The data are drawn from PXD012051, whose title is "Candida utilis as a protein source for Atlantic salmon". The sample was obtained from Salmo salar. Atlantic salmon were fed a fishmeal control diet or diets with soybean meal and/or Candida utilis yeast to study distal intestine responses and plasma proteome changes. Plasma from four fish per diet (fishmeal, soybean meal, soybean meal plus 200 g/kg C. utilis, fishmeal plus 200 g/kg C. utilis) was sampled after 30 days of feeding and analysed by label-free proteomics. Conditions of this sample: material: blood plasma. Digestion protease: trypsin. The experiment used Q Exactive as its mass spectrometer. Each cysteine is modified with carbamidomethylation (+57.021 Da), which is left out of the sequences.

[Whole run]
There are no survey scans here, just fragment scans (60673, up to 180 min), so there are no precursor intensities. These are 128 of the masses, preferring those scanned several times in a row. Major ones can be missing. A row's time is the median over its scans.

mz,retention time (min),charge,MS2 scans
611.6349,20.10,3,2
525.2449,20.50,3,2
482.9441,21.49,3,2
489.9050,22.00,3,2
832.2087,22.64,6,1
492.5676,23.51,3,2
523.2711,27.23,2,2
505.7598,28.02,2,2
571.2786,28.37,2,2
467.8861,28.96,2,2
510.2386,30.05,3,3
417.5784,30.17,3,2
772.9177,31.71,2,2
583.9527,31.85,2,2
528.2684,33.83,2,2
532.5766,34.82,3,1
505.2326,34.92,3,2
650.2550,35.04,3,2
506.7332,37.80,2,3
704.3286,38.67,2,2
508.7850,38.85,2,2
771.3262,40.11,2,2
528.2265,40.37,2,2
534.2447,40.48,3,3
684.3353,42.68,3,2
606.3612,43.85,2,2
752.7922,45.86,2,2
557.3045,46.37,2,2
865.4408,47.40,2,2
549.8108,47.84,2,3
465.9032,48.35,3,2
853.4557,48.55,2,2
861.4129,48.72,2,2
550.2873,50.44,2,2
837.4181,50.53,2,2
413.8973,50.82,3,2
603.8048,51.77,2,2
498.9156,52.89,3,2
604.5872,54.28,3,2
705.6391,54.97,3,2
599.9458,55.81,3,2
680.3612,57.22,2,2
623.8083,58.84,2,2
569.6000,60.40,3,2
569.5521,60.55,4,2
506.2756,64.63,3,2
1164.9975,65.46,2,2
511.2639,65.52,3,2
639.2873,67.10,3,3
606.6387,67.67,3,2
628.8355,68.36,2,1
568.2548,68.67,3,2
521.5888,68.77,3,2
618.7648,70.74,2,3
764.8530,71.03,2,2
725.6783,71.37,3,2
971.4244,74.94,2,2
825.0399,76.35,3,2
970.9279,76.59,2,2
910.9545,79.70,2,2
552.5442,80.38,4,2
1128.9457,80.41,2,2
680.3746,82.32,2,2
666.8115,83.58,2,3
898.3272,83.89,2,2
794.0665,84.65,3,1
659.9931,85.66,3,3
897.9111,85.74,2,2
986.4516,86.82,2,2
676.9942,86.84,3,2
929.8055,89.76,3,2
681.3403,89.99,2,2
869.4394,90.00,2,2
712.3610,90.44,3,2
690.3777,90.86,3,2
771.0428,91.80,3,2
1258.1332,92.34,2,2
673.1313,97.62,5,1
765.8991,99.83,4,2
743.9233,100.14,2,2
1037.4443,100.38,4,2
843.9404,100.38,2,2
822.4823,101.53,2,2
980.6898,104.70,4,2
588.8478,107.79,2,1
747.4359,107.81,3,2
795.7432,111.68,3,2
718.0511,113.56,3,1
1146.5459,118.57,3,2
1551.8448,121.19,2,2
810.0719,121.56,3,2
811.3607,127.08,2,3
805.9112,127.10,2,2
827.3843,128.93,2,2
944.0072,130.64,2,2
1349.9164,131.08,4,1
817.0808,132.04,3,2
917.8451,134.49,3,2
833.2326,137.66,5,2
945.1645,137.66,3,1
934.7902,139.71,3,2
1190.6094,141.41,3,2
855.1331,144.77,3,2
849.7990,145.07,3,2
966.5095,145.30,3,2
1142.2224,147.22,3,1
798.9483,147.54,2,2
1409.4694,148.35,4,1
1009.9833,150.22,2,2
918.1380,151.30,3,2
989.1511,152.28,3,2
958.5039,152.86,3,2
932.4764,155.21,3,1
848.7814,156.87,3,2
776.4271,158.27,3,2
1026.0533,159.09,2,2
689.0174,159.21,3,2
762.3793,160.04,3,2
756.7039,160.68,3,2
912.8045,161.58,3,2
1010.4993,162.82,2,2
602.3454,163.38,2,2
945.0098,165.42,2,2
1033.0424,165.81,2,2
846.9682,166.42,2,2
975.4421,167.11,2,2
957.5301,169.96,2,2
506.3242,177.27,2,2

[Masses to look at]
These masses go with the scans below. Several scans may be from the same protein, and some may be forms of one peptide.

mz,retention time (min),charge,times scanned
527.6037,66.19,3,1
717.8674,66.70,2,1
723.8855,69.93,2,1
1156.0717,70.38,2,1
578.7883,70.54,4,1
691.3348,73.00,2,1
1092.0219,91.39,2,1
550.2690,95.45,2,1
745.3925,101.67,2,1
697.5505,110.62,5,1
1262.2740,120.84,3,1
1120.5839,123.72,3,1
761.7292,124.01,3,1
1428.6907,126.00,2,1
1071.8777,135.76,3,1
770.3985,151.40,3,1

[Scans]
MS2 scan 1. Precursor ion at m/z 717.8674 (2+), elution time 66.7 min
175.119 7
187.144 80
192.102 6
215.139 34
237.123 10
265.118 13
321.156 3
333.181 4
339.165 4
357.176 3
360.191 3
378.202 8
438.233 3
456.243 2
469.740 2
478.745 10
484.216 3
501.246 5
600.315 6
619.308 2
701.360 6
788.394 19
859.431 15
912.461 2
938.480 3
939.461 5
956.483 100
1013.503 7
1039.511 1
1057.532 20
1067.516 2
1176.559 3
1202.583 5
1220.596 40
Shortlist: {"TIYTPASTVYYR": 0.99}
Source protein: Complement C3 (LOC106595495, A0A1S3QRL5)
Annotation:
| m/z | ion |
|---|---|
| 175.119 | y1 |
| 501.246 | y3 |
| 600.315 | y4 |
| 701.360 | y5 |
| 788.394 | y6 |
| 859.431 | y7 |
| 956.483 | y8 |
| 478.745 | y8²⁺ |
| 1057.532 | y9 |
| 1220.596 | y10 |
| 215.139 | b2 |
| 378.202 | b3 |
| 321.156 | y2-NH3 |
| 484.216 | y3-NH3 |
| 938.480 | y8-H2O |
| 939.461 | y8-NH3 |
| 469.740 | y8-H2O²⁺ |
| 1039.511 | y9-H2O |
| 1202.583 | y10-H2O |
| 360.191 | b3-H2O |
| 187.144 | a2 |
| 237.123 | internal YT-CO |
| 265.118 | internal YT |
| 357.176 | internal TPAS |
| 456.243 | internal PASTV |
| 619.308 | internal PASTVY |

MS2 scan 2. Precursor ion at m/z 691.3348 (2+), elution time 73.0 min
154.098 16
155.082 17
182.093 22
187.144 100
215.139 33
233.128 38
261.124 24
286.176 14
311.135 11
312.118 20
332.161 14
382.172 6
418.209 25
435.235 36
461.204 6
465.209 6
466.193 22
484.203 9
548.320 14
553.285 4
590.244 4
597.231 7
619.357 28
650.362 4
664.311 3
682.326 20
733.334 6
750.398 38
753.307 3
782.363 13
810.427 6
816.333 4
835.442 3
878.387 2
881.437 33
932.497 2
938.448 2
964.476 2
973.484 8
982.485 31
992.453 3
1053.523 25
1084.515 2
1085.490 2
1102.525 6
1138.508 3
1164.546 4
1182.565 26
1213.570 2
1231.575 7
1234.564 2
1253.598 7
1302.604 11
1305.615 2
Shortlist: {"QAEATMMALPYR": 0.99}
Source protein: a variant or close relative of Complement C3 (LOC106595495, A0A1S3QRL5)
Annotation:
| m/z | ion |
|---|---|
| 435.235 | y3 |
| 548.320 | y4 |
| 619.357 | y5 |
| 750.398 | y6 |
| 881.437 | y7 |
| 982.485 | y8 |
| 1053.523 | y9 |
| 1182.565 | y10 |
| 1253.598 | y11 |
| 418.209 | y3-NH3 |
| 964.476 | y8-H2O |
| 1164.546 | y10-H2O |
| 182.093 | b2-H2O |
| 311.135 | b3-H2O |
| 312.118 | b3-NH3 |
| 382.172 | b4-H2O |
| 484.203 | b5-NH3 |
| 816.333 | b8-H2O |
| 682.326 | parent-H2O²⁺ |
| 233.128 | internal PY-CO |
| 261.124 | internal PY |

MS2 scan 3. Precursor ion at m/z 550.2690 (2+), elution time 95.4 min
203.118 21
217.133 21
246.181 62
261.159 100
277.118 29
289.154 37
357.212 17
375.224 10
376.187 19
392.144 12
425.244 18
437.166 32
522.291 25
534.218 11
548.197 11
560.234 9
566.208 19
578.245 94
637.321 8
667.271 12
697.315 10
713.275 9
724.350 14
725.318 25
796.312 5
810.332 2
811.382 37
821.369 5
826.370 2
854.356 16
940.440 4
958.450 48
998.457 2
Shortlist: {"[+26.0157]-TFSSEFEVK": 0.40}
Source protein: a variant or close relative of Complement C3 (LOC106595495, A0A1S3QRL5), if the peptide is right
Annotation:
| m/z | ion |
|---|---|
| 246.181 | y2 |
| 375.224 | y3 |
| 522.291 | y4 |
| 578.245 | b5 |
| 725.318 | b6 |
| 854.356 | b7 |
| 357.212 | y3-H2O |
| 560.234 | b5-H2O |
| 697.315 | a6 |
| 376.187 | internal FEV |

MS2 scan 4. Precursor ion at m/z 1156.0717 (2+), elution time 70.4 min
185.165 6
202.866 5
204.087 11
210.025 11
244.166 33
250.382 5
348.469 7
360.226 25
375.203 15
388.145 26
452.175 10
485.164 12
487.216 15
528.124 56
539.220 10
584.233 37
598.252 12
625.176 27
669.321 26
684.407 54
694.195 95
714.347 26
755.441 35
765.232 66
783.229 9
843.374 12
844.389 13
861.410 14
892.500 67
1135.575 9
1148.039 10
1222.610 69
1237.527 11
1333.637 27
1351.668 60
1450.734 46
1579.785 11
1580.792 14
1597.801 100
Shortlist: {"VGSNENIFVESQDHAGGPLNVK": 0.90}
Source protein: Complement C3 (LOC106595495, A0A1S3QRL5)
Annotation:
| m/z | ion |
|---|---|
| 360.226 | y3 |
| 684.407 | y7 |
| 755.441 | y8 |
| 892.500 | y9 |
| 1135.575 | y11 |
| 1222.610 | y12 |
| 1351.668 | y13 |
| 1450.734 | y14 |
| 1597.801 | y15 |
| 487.216 | b5 |
| 714.347 | b7 |
| 861.410 | b8 |
| 1333.637 | y13-H2O |
| 1579.785 | y15-H2O |
| 1580.792 | y15-NH3 |
| 584.233 | b6-NH3 |
| 844.389 | b8-NH3 |
| 375.203 | internal NIF |
| 388.145 | internal GSNE |

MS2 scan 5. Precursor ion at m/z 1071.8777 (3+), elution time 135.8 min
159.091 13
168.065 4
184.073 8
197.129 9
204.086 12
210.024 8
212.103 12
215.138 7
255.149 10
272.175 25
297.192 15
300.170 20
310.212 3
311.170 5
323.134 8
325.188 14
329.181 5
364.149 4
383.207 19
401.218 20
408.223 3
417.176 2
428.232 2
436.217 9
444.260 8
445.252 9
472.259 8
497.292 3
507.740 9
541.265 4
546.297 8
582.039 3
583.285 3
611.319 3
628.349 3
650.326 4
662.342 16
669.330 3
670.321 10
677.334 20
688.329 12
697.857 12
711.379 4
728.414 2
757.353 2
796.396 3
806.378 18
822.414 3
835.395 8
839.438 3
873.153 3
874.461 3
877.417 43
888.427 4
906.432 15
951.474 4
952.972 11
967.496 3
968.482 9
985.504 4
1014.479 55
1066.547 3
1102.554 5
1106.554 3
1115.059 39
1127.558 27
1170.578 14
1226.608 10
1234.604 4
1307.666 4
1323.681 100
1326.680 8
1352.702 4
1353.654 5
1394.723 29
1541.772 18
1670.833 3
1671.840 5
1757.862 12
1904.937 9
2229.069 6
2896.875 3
Shortlist: {"WLTLNTQQPGGIFSEFAPVIHAEMTGNVR": 0.99}
Source protein: a variant or close relative of Complement C3 (LOC106595495, A0A1S3QRL5)
Annotation:
| m/z | ion |
|---|---|
| 445.252 | y4 |
| 546.297 | y5 |
| 677.334 | y6 |
| 806.378 | y7 |
| 877.417 | y8 |
| 1014.479 | y9 |
| 507.740 | y9²⁺ |
| 1127.558 | y10 |
| 1226.608 | y11 |
| 1323.681 | y12 |
| 662.342 | y12²⁺ |
| 1394.723 | y13 |
| 697.857 | y13²⁺ |
| 1541.772 | y14 |
| 1670.833 | y15 |
| 1757.862 | y16 |
| 1904.937 | y17 |
| 952.972 | y17²⁺ |
| 1066.547 | y20²⁺ |
| 2229.069 | y21 |
| 1115.059 | y21²⁺ |
| 300.170 | b2 |
| 401.218 | b3 |
| 628.349 | b5 |
| 985.504 | b8 |
| 428.232 | y4-NH3 |
| 1106.554 | y21-NH3²⁺ |
| 1170.578 | y22-NH3²⁺ |
| 1234.604 | y23-NH3²⁺ |
| 383.207 | b3-H2O |
| 611.319 | b5-NH3 |
| 711.379 | b6-H2O |
| 839.438 | b7-H2O |
| 967.496 | b8-H2O |
| 968.482 | b8-NH3 |
| 272.175 | a2 |
| 197.129 | internal PV |
| 212.103 | internal PGG |
| 215.138 | internal LT |
| 310.212 | internal PVI |
| 311.170 | internal TLN-H2O |
| 325.188 | internal PGGI |
| 329.181 | internal TLN |
| 364.149 | internal FSE |
| 159.091 | imm(W) |
| 1671.840 | y15 isotope |

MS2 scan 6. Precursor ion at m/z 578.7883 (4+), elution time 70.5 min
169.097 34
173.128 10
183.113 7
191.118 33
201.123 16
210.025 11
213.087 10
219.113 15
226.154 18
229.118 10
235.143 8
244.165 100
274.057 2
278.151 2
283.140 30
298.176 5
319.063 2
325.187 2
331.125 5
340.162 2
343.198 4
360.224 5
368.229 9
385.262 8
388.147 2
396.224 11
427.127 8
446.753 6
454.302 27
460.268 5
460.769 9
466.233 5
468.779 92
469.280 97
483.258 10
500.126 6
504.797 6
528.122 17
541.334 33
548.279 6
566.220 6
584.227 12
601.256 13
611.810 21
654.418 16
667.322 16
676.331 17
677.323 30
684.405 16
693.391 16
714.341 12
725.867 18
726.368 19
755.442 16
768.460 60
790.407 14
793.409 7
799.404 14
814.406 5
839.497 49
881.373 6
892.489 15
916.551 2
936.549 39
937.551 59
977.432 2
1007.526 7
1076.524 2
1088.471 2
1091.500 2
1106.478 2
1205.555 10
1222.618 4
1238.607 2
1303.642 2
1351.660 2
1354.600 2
Shortlist: {"VGSNENIFVESQDHAGGPLNVK at M+1": 0.90}
Source protein: Complement C3 (LOC106595495, A0A1S3QRL5)
Annotation:
| m/z | ion |
|---|---|
| 360.224 | y3 |
| 684.405 | y7 |
| 755.442 | y8 |
| 446.753 | y9²⁺ |
| 1007.526 | y10 |
| 1222.618 | y12 |
| 611.810 | y12²⁺ |
| 1351.660 | y13 |
| 676.331 | y13²⁺ |
| 725.867 | y14²⁺ |
| 799.404 | y15²⁺ |
| 601.256 | b6 |
| 714.341 | b7 |
| 343.198 | y3-NH3 |
| 667.322 | y13-H2O²⁺ |
| 340.162 | b4-H2O |
| 584.227 | b6-NH3 |
| 726.368 | y14²⁺ isotope |

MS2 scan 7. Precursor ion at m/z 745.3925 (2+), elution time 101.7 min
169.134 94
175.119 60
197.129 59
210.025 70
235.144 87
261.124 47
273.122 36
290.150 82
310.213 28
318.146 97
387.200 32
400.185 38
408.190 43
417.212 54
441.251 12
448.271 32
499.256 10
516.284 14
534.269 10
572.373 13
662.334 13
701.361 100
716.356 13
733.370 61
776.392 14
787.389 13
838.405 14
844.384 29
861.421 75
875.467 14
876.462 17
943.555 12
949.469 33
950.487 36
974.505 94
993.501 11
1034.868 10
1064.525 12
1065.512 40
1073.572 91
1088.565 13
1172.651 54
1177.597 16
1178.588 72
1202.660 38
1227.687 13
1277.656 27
Shortlist: {"[+26.0157]-QYVVLQAQFPDR": 0.80}
Source protein: Complement C3 (LOC106595495, A0A1S3QRL5), if the peptide is right
Annotation:
| m/z | ion |
|---|---|
| 175.119 | y1 |
| 290.150 | y2 |
| 387.200 | y3 |
| 534.269 | y4 |
| 662.334 | y5 |
| 733.370 | y6 |
| 861.421 | y7 |
| 974.505 | y8 |
| 1073.572 | y9 |
| 1172.651 | y10 |
| 318.146 | b2 |
| 417.212 | b3 |
| 516.284 | b4 |
| 273.122 | y2-NH3 |
| 844.384 | y7-NH3 |
| 400.185 | b3-NH3 |
| 499.256 | b4-NH3 |

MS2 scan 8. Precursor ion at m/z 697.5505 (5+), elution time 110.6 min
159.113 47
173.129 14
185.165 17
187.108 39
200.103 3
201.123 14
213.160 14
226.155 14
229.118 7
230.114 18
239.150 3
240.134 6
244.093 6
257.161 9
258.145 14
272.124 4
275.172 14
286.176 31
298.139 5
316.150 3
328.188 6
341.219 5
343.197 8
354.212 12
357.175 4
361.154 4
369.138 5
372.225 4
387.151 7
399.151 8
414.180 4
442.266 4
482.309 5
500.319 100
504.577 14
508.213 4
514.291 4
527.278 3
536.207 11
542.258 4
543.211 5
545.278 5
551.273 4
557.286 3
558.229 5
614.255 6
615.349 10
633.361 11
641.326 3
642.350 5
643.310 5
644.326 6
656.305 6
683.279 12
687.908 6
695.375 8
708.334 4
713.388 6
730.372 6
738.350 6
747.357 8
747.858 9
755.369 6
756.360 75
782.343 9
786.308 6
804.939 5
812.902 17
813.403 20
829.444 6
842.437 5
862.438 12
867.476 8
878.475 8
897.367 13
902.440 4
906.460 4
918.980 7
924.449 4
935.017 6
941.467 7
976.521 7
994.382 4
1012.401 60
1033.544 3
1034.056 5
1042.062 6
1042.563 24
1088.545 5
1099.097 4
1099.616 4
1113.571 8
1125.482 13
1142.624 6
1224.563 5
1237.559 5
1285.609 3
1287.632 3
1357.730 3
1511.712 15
Shortlist: {"SVVLDQANNFQAMTQLVIPEGDHFVDDPKQK": 0.99}
Source protein: Complement C3 (LOC106595495, A0A1S3QRL5)
Annotation:
| m/z | ion |
|---|---|
| 275.172 | y2 |
| 500.319 | y4 |
| 615.349 | y5 |
| 730.372 | y6 |
| 829.444 | y7 |
| 976.521 | y8 |
| 1113.571 | y9 |
| 557.286 | y9²⁺ |
| 1285.609 | y11 |
| 643.310 | y11²⁺ |
| 1511.712 | y13 |
| 756.360 | y13²⁺ |
| 504.577 | y13³⁺ |
| 812.902 | y14²⁺ |
| 862.438 | y15²⁺ |
| 918.980 | y16²⁺ |
| 1033.544 | y18²⁺ |
| 924.449 | y24³⁺ |
| 187.108 | b2 |
| 286.176 | b3 |
| 514.291 | b5 |
| 642.350 | b6 |
| 713.388 | b7 |
| 941.467 | b9 |
| 1088.545 | b10 |
| 1287.632 | b12 |
| 257.161 | y2-H2O |
| 258.145 | y2-NH3 |
| 482.309 | y4-H2O |
| 357.175 | y6-NH3²⁺ |
| 747.357 | y13-H2O²⁺ |
| 747.858 | y13-NH3²⁺ |
| 695.375 | b7-H2O |
| 159.113 | a2 |
| 185.165 | internal VL-CO |
| 200.103 | internal QA |
| 201.123 | internal LD-CO |
| 213.160 | internal VL |
| 226.155 | internal PK |
| 229.118 | internal LD |
| 230.114 | internal TQ |
| 244.093 | internal DQ |
| 328.188 | internal VLD |
| 341.219 | internal QLV |
| 343.197 | internal TQL |
| 354.212 | internal PKQ |
| 361.154 | internal MTQ |
| 399.151 | internal PEGD |
| 442.266 | internal TQLV |
| 536.207 | internal PEGDH |
| 683.279 | internal PEGDHF |
| 813.403 | y14²⁺ isotope |

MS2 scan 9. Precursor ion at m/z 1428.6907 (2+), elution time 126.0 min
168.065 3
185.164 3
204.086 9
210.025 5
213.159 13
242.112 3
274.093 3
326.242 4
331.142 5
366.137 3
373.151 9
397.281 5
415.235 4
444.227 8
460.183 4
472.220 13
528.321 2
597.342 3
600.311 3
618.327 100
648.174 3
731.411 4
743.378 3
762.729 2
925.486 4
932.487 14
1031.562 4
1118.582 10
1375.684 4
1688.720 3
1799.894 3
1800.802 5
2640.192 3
Shortlist: {"AFVLIAMQEASSMCAQSVNSLPGSMVK": 0.60}
Source protein: a variant or close relative of Complement C3 (LOC106595495, A0A1S3QRL5), if the peptide is right
Annotation:
| m/z | ion |
|---|---|
| 618.327 | y6 |
| 731.411 | y7 |
| 932.487 | y9 |
| 1031.562 | y10 |
| 1118.582 | y11 |
| 600.311 | y6-H2O |
| 185.164 | internal VL-CO |
| 213.159 | internal VL |
| 242.112 | internal PGS |
| 326.242 | internal VLI |
| 331.142 | internal AMQ |
| 373.151 | internal PGSM |
| 397.281 | internal VLIA |
| 444.227 | internal IAMQ |
| 460.183 | internal AMQE |
| 472.220 | internal PGSMV |

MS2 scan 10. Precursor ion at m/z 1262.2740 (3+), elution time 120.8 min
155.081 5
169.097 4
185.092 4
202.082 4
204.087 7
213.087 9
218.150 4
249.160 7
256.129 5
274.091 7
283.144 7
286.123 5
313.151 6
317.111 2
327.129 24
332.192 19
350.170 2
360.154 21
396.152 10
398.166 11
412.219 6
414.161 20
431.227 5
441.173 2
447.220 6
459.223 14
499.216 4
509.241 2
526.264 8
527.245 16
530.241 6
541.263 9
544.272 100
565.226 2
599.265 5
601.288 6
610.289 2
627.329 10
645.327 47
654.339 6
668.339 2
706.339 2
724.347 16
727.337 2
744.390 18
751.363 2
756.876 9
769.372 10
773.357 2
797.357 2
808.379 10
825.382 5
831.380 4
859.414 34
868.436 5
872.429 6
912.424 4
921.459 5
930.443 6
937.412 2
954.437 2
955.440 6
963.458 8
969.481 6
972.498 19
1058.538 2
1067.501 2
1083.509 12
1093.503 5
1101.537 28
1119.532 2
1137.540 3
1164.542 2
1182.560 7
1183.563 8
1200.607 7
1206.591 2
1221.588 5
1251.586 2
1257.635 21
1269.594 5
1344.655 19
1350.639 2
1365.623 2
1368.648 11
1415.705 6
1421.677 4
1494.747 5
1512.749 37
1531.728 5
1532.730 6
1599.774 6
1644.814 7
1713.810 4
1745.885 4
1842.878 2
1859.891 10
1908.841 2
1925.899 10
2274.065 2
Shortlist: {"YFKPGMPFDVSVYITNPDNSPASGVEIDVTPDNAK": 0.99}
Source protein: a variant or close relative of Complement C3 (LOC106595495, A0A1S3QRL5)
Annotation:
| m/z | ion |
|---|---|
| 218.150 | y2 |
| 332.192 | y3 |
| 447.220 | y4 |
| 544.272 | y5 |
| 645.327 | y6 |
| 744.390 | y7 |
| 859.414 | y8 |
| 972.498 | y9 |
| 1101.537 | y10 |
| 1200.607 | y11 |
| 1257.635 | y12 |
| 1344.655 | y13 |
| 1415.705 | y14 |
| 1512.749 | y15 |
| 756.876 | y15²⁺ |
| 1599.774 | y16 |
| 1713.810 | y17 |
| 1925.899 | y19 |
| 963.458 | y19²⁺ |
| 724.347 | b6 |
| 1083.509 | b9 |
| 1182.560 | b10 |
| 1269.594 | b11 |
| 1368.648 | b12 |
| 1531.728 | b13 |
| 1644.814 | b14 |
| 1745.885 | b15 |
| 1859.891 | b16 |
| 930.443 | b16²⁺ |
| 1093.503 | b19²⁺ |
| 526.264 | y5-H2O |
| 527.245 | y5-NH3 |
| 1183.563 | y11-NH3 |
| 1494.747 | y15-H2O |
| 954.437 | y19-H2O²⁺ |
| 706.339 | b6-H2O |
| 1164.542 | b10-H2O |
| 1251.586 | b11-H2O |
| 1350.639 | b12-H2O |
| 1842.878 | b16-NH3 |
| 921.459 | b16-H2O²⁺ |
| 283.144 | a2 |
| 155.081 | internal PG |
| 169.097 | internal PA |
| 185.092 | internal SP |
| 202.082 | internal NS |
| 213.087 | internal PD |
| 256.129 | internal SPA |
| 286.123 | internal PGM |
| 313.151 | internal TNP |
| 317.111 | internal DNS |
| 327.129 | internal NPD |
| 350.170 | internal SVY |
| 360.154 | internal PFD |
| 398.166 | internal PDNA |
| 412.219 | internal PASGV |
| 414.161 | internal PDNS |
| 441.173 | internal NPDN |
| 459.223 | internal PFDV |
| 530.241 | internal PGMPF |
| 541.263 | internal PASGVE |
| 1532.730 | b13 isotope |

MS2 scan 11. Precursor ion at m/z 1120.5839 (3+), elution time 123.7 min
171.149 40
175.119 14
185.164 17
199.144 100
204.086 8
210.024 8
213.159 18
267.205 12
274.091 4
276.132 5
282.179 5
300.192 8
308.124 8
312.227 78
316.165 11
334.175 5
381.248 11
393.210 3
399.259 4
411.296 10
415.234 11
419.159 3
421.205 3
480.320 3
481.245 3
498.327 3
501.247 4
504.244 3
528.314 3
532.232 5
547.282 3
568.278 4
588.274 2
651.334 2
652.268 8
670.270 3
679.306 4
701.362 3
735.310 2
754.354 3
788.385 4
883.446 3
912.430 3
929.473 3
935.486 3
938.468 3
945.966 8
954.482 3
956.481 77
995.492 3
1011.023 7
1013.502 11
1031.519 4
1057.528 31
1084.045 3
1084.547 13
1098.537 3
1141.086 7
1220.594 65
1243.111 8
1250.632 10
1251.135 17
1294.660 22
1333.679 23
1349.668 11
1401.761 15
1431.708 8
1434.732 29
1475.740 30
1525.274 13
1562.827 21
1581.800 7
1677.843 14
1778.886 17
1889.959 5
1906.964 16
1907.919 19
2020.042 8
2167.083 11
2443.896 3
Compared with scan 1, the neutral mass is about 1925.01 Da heavier. Recurring here: that scan's y1, y3, y5, y6, y8, y9 and y10.
Shortlist: {"VVLVSFQSGYIFIQTDKTIYTPASTVYYR": 0.90}
Source protein: Complement C3 (LOC106595495, A0A1S3QRL5)
Annotation:
| m/z | ion |
|---|---|
| 175.119 | y1 |
| 501.247 | y3 |
| 701.362 | y5 |
| 788.385 | y6 |
| 956.481 | y8 |
| 1057.528 | y9 |
| 1220.594 | y10 |
| 1333.679 | y11 |
| 1434.732 | y12 |
| 1562.827 | y13 |
| 1677.843 | y14 |
| 1778.886 | y15 |
| 1906.964 | y16 |
| 2020.042 | y17 |
| 2167.083 | y18 |
| 1084.045 | y18²⁺ |
| 1250.632 | y21²⁺ |
| 1431.708 | y24²⁺ |
| 199.144 | b2 |
| 312.227 | b3 |
| 411.296 | b4 |
| 498.327 | b5 |
| 938.468 | y8-H2O |
| 1889.959 | y16-NH3 |
| 1349.668 | y23-NH3²⁺ |
| 480.320 | b5-H2O |
| 171.149 | a2 |
| 185.164 | internal VL-CO |
| 213.159 | internal VL |
| 276.132 | internal FQ |
| 282.179 | internal LVS-H2O |
| 300.192 | internal LVS |
| 308.124 | internal SGY |
| 316.165 | internal VSF-H2O |
| 334.175 | internal VSF |
| 399.259 | internal VLVS |
| 421.205 | internal SGYI |
| 481.245 | internal GYIF |
| 1251.135 | y21²⁺ isotope |

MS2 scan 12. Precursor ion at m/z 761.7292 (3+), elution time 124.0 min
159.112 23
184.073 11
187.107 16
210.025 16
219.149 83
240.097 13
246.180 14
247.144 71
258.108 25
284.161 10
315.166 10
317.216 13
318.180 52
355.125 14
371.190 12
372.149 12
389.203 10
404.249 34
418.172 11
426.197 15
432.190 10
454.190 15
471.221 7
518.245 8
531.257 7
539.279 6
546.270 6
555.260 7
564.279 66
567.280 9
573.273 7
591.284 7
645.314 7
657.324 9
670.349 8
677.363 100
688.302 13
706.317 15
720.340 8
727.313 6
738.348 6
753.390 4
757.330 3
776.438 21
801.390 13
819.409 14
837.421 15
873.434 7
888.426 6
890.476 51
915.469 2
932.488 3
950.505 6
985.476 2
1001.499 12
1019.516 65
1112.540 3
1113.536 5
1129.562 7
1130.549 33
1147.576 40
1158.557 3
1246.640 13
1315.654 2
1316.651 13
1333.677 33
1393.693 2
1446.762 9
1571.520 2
Shortlist: {"VFAMSSTLISVQENVLCSAVK": 0.99}
Source protein: a variant or close relative of Complement C3 (LOC106595495, A0A1S3QRL5)
Annotation:
| m/z | ion |
|---|---|
| 246.180 | y2 |
| 317.216 | y3 |
| 159.112 | y3²⁺ |
| 404.249 | y4 |
| 564.279 | y5 |
| 677.363 | y6 |
| 776.438 | y7 |
| 890.476 | y8 |
| 1019.516 | y9 |
| 1147.576 | y10 |
| 1246.640 | y11 |
| 1333.677 | y12 |
| 1446.762 | y13 |
| 247.144 | b2 |
| 318.180 | b3 |
| 837.421 | b8 |
| 950.505 | b9 |
| 1393.693 | b13 |
| 546.270 | y5-H2O |
| 1001.499 | y9-H2O |
| 1129.562 | y10-H2O |
| 1130.549 | y10-NH3 |
| 1315.654 | y12-H2O |
| 1316.651 | y12-NH3 |
| 518.245 | b5-H2O |
| 706.317 | b7-H2O |
| 819.409 | b8-H2O |
| 932.488 | b9-H2O |
| 219.149 | a2 |
| 187.107 | internal SV |
| 240.097 | internal QE-H2O |
| 258.108 | internal QE |
| 315.166 | internal SVQ |
| 372.149 | internal QEN |
| 389.203 | internal SSTL |
| 418.172 | internal CSAV |
| 432.190 | internal LCSA |
| 471.221 | internal VQEN |

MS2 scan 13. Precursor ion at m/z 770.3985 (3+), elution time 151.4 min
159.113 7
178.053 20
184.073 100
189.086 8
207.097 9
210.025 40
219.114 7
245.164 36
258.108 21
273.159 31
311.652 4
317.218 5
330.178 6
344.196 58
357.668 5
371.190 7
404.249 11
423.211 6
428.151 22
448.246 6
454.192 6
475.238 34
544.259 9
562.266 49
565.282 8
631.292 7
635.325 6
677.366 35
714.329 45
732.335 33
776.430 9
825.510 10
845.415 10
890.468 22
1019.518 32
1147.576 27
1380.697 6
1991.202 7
Against scan 12, this peptide measures about 26.01 Da heavier. The peaks in common include that scan's y3, y3²⁺, y4, y6, y7, y8, y9 and y10. Moved by the same mass: that scan's b2 to 273.159, b3 to 344.196.
Shortlist: {"[+26.0157]-VFAMSSTLISVQENVLCSAVK": 0.90}
Source protein: a variant or close relative of Complement C3 (LOC106595495, A0A1S3QRL5)
Annotation:
| m/z | ion |
|---|---|
| 317.218 | y3 |
| 159.113 | y3²⁺ |
| 404.249 | y4 |
| 677.366 | y6 |
| 776.430 | y7 |
| 890.468 | y8 |
| 1019.518 | y9 |
| 1147.576 | y10 |
| 273.159 | b2 |
| 344.196 | b3 |
| 475.238 | b4 |
| 562.266 | b5 |
| 330.178 | y6-H2O²⁺ |
| 565.282 | y10-H2O²⁺ |
| 544.259 | b5-H2O |
| 631.292 | b6-H2O |
| 732.335 | b7-H2O |
| 845.415 | b8-H2O |
| 245.164 | a2 |
| 189.086 | internal ST |
| 219.114 | internal FA |
| 258.108 | internal QE |

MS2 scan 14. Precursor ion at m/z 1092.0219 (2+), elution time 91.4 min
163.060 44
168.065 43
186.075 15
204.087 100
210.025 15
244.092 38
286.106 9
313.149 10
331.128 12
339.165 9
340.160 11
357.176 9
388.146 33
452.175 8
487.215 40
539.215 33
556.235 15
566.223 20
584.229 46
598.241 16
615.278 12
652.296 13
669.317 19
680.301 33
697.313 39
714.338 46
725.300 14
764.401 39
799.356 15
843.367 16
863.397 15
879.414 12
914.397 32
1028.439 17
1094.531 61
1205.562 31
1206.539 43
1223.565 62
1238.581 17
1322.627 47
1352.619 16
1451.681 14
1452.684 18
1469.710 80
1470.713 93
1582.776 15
Compared with scan 4, this peptide measures about 128.10 Da lighter. The peaks in common include that scan's b5 and b7. Shifted by that mass: that scan's y9 to 764.401 (y8 here), y12 to 1094.531 (y11 here), y13 to 1223.565 (y12 here), y14 to 1322.627 (y13 here), y15 to 1469.710 (y14 here).
Shortlist: {"VGSNENIFVESQDHAGGPLNV": 0.90}
Source protein: Complement C3 (LOC106595495, A0A1S3QRL5)
Annotation:
| m/z | ion |
|---|---|
| 764.401 | y8 |
| 879.414 | y9 |
| 1094.531 | y11 |
| 1223.565 | y12 |
| 1322.627 | y13 |
| 1469.710 | y14 |
| 1582.776 | y15 |
| 487.215 | b5 |
| 714.338 | b7 |
| 1205.562 | y12-H2O |
| 1206.539 | y12-NH3 |
| 1451.681 | y14-H2O |
| 1452.684 | y14-NH3 |
| 340.160 | b4-H2O |
| 584.229 | b6-NH3 |
| 697.313 | b7-NH3 |
| 244.092 | internal NE |
| 339.165 | internal ENI-H2O |
| 357.176 | internal ENI |
| 388.146 | internal GSNE |
| 1470.713 | y14 isotope |

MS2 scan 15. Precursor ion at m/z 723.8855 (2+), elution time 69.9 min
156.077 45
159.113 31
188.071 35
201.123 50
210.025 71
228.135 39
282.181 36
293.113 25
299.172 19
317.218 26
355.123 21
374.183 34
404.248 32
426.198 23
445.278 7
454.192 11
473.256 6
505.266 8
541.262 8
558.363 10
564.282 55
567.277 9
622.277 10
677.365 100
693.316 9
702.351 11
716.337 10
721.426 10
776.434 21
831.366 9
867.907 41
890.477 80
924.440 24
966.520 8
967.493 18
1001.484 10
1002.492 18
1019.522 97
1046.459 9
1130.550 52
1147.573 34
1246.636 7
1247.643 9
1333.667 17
Against scan 12, the neutral mass is about 836.41 Da lighter. Recurring here: scan 12's y5, y6, y7, y8, y9, y10, y11 and y12.
Shortlist: {"ISVQENVLCSAVK": 0.99}
Source protein: a variant or close relative of Complement C3 (LOC106595495, A0A1S3QRL5)
Annotation:
| m/z | ion |
|---|---|
| 317.218 | y3 |
| 404.248 | y4 |
| 564.282 | y5 |
| 677.365 | y6 |
| 776.434 | y7 |
| 890.477 | y8 |
| 1019.522 | y9 |
| 1147.573 | y10 |
| 1246.636 | y11 |
| 1333.667 | y12 |
| 201.123 | b2 |
| 1130.550 | b10 |
| 1002.492 | y9-NH3 |
| 282.181 | b3-H2O |
| 228.135 | internal VQ |
| 1247.643 | y11 isotope |

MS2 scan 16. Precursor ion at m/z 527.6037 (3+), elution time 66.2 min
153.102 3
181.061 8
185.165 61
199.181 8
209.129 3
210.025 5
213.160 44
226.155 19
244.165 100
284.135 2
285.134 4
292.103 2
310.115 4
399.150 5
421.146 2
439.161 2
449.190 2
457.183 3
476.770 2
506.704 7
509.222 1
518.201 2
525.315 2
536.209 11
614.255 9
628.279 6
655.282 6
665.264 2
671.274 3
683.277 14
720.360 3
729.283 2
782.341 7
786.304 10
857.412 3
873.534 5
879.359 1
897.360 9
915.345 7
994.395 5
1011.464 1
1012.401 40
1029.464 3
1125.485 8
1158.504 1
Shortlist: {"LVIPEGDHFVDDPK": 0.99}
Source protein: Complement C3 (LOC106595495, A0A1S3QRL5)
Annotation:
| m/z | ion |
|---|---|
| 244.165 | y2 |
| 720.360 | y6 |
| 857.412 | y7 |
| 1029.464 | y9 |
| 1158.504 | y10 |
| 628.279 | y11²⁺ |
| 213.160 | b2 |
| 226.155 | y2-H2O |
| 185.165 | a2 |
| 285.134 | internal HF |
| 310.115 | internal GDH |
| 399.150 | internal PEGD |
| 439.161 | internal EGDH |
| 457.183 | internal GDHF |
| 536.209 | internal PEGDH |
| 683.277 | internal PEGDHF |

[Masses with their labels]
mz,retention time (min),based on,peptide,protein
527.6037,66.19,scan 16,LVIPEGDHFVDDPK,Complement C3 (A0A1S3QRL5)
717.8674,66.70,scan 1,TIYTPASTVYYR,Complement C3 (A0A1S3QRL5)
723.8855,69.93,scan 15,ISVQENVLCSAVK,a variant or close relative of Complement C3 (A0A1S3QRL5)
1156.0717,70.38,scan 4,VGSNENIFVESQDHAGGPLNVK,Complement C3 (A0A1S3QRL5)
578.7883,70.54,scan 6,VGSNENIFVESQDHAGGPLNVK at M+1,Complement C3 (A0A1S3QRL5)
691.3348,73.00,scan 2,QAEATMMALPYR,a variant or close relative of Complement C3 (A0A1S3QRL5)
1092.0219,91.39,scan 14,VGSNENIFVESQDHAGGPLNV,Complement C3 (A0A1S3QRL5)
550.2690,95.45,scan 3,[+26.0157]-TFSSEFEVK (only a guess),"a variant or close relative of Complement C3 (A0A1S3QRL5), if the peptide is right"
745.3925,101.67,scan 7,[+26.0157]-QYVVLQAQFPDR (uncertain),"Complement C3 (A0A1S3QRL5), if the peptide is right"
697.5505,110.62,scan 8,SVVLDQANNFQAMTQLVIPEGDHFVDDPKQK,Complement C3 (A0A1S3QRL5)
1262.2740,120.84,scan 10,YFKPGMPFDVSVYITNPDNSPASGVEIDVTPDNAK,a variant or close relative of Complement C3 (A0A1S3QRL5)
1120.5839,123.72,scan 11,VVLVSFQSGYIFIQTDKTIYTPASTVYYR,Complement C3 (A0A1S3QRL5)
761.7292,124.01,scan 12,VFAMSSTLISVQENVLCSAVK,a variant or close relative of Complement C3 (A0A1S3QRL5)
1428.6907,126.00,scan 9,AFVLIAMQEASSMCAQSVNSLPGSMVK (uncertain),"a variant or close relative of Complement C3 (A0A1S3QRL5), if the peptide is right"
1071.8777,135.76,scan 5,WLTLNTQQPGGIFSEFAPVIHAEMTGNVR,a variant or close relative of Complement C3 (A0A1S3QRL5)
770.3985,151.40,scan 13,[+26.0157]-VFAMSSTLISVQENVLCSAVK,a variant or close relative of Complement C3 (A0A1S3QRL5)

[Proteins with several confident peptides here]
- Scans 1, 2, 4, 5, 6, 8, 10, 11, 12, 13, 14, 15 and 16: 11 peptides of Complement C3 (LOC106595495, A0A1S3QRL5) or of its close relatives. Scans 3, 7 and 9 may belong here too.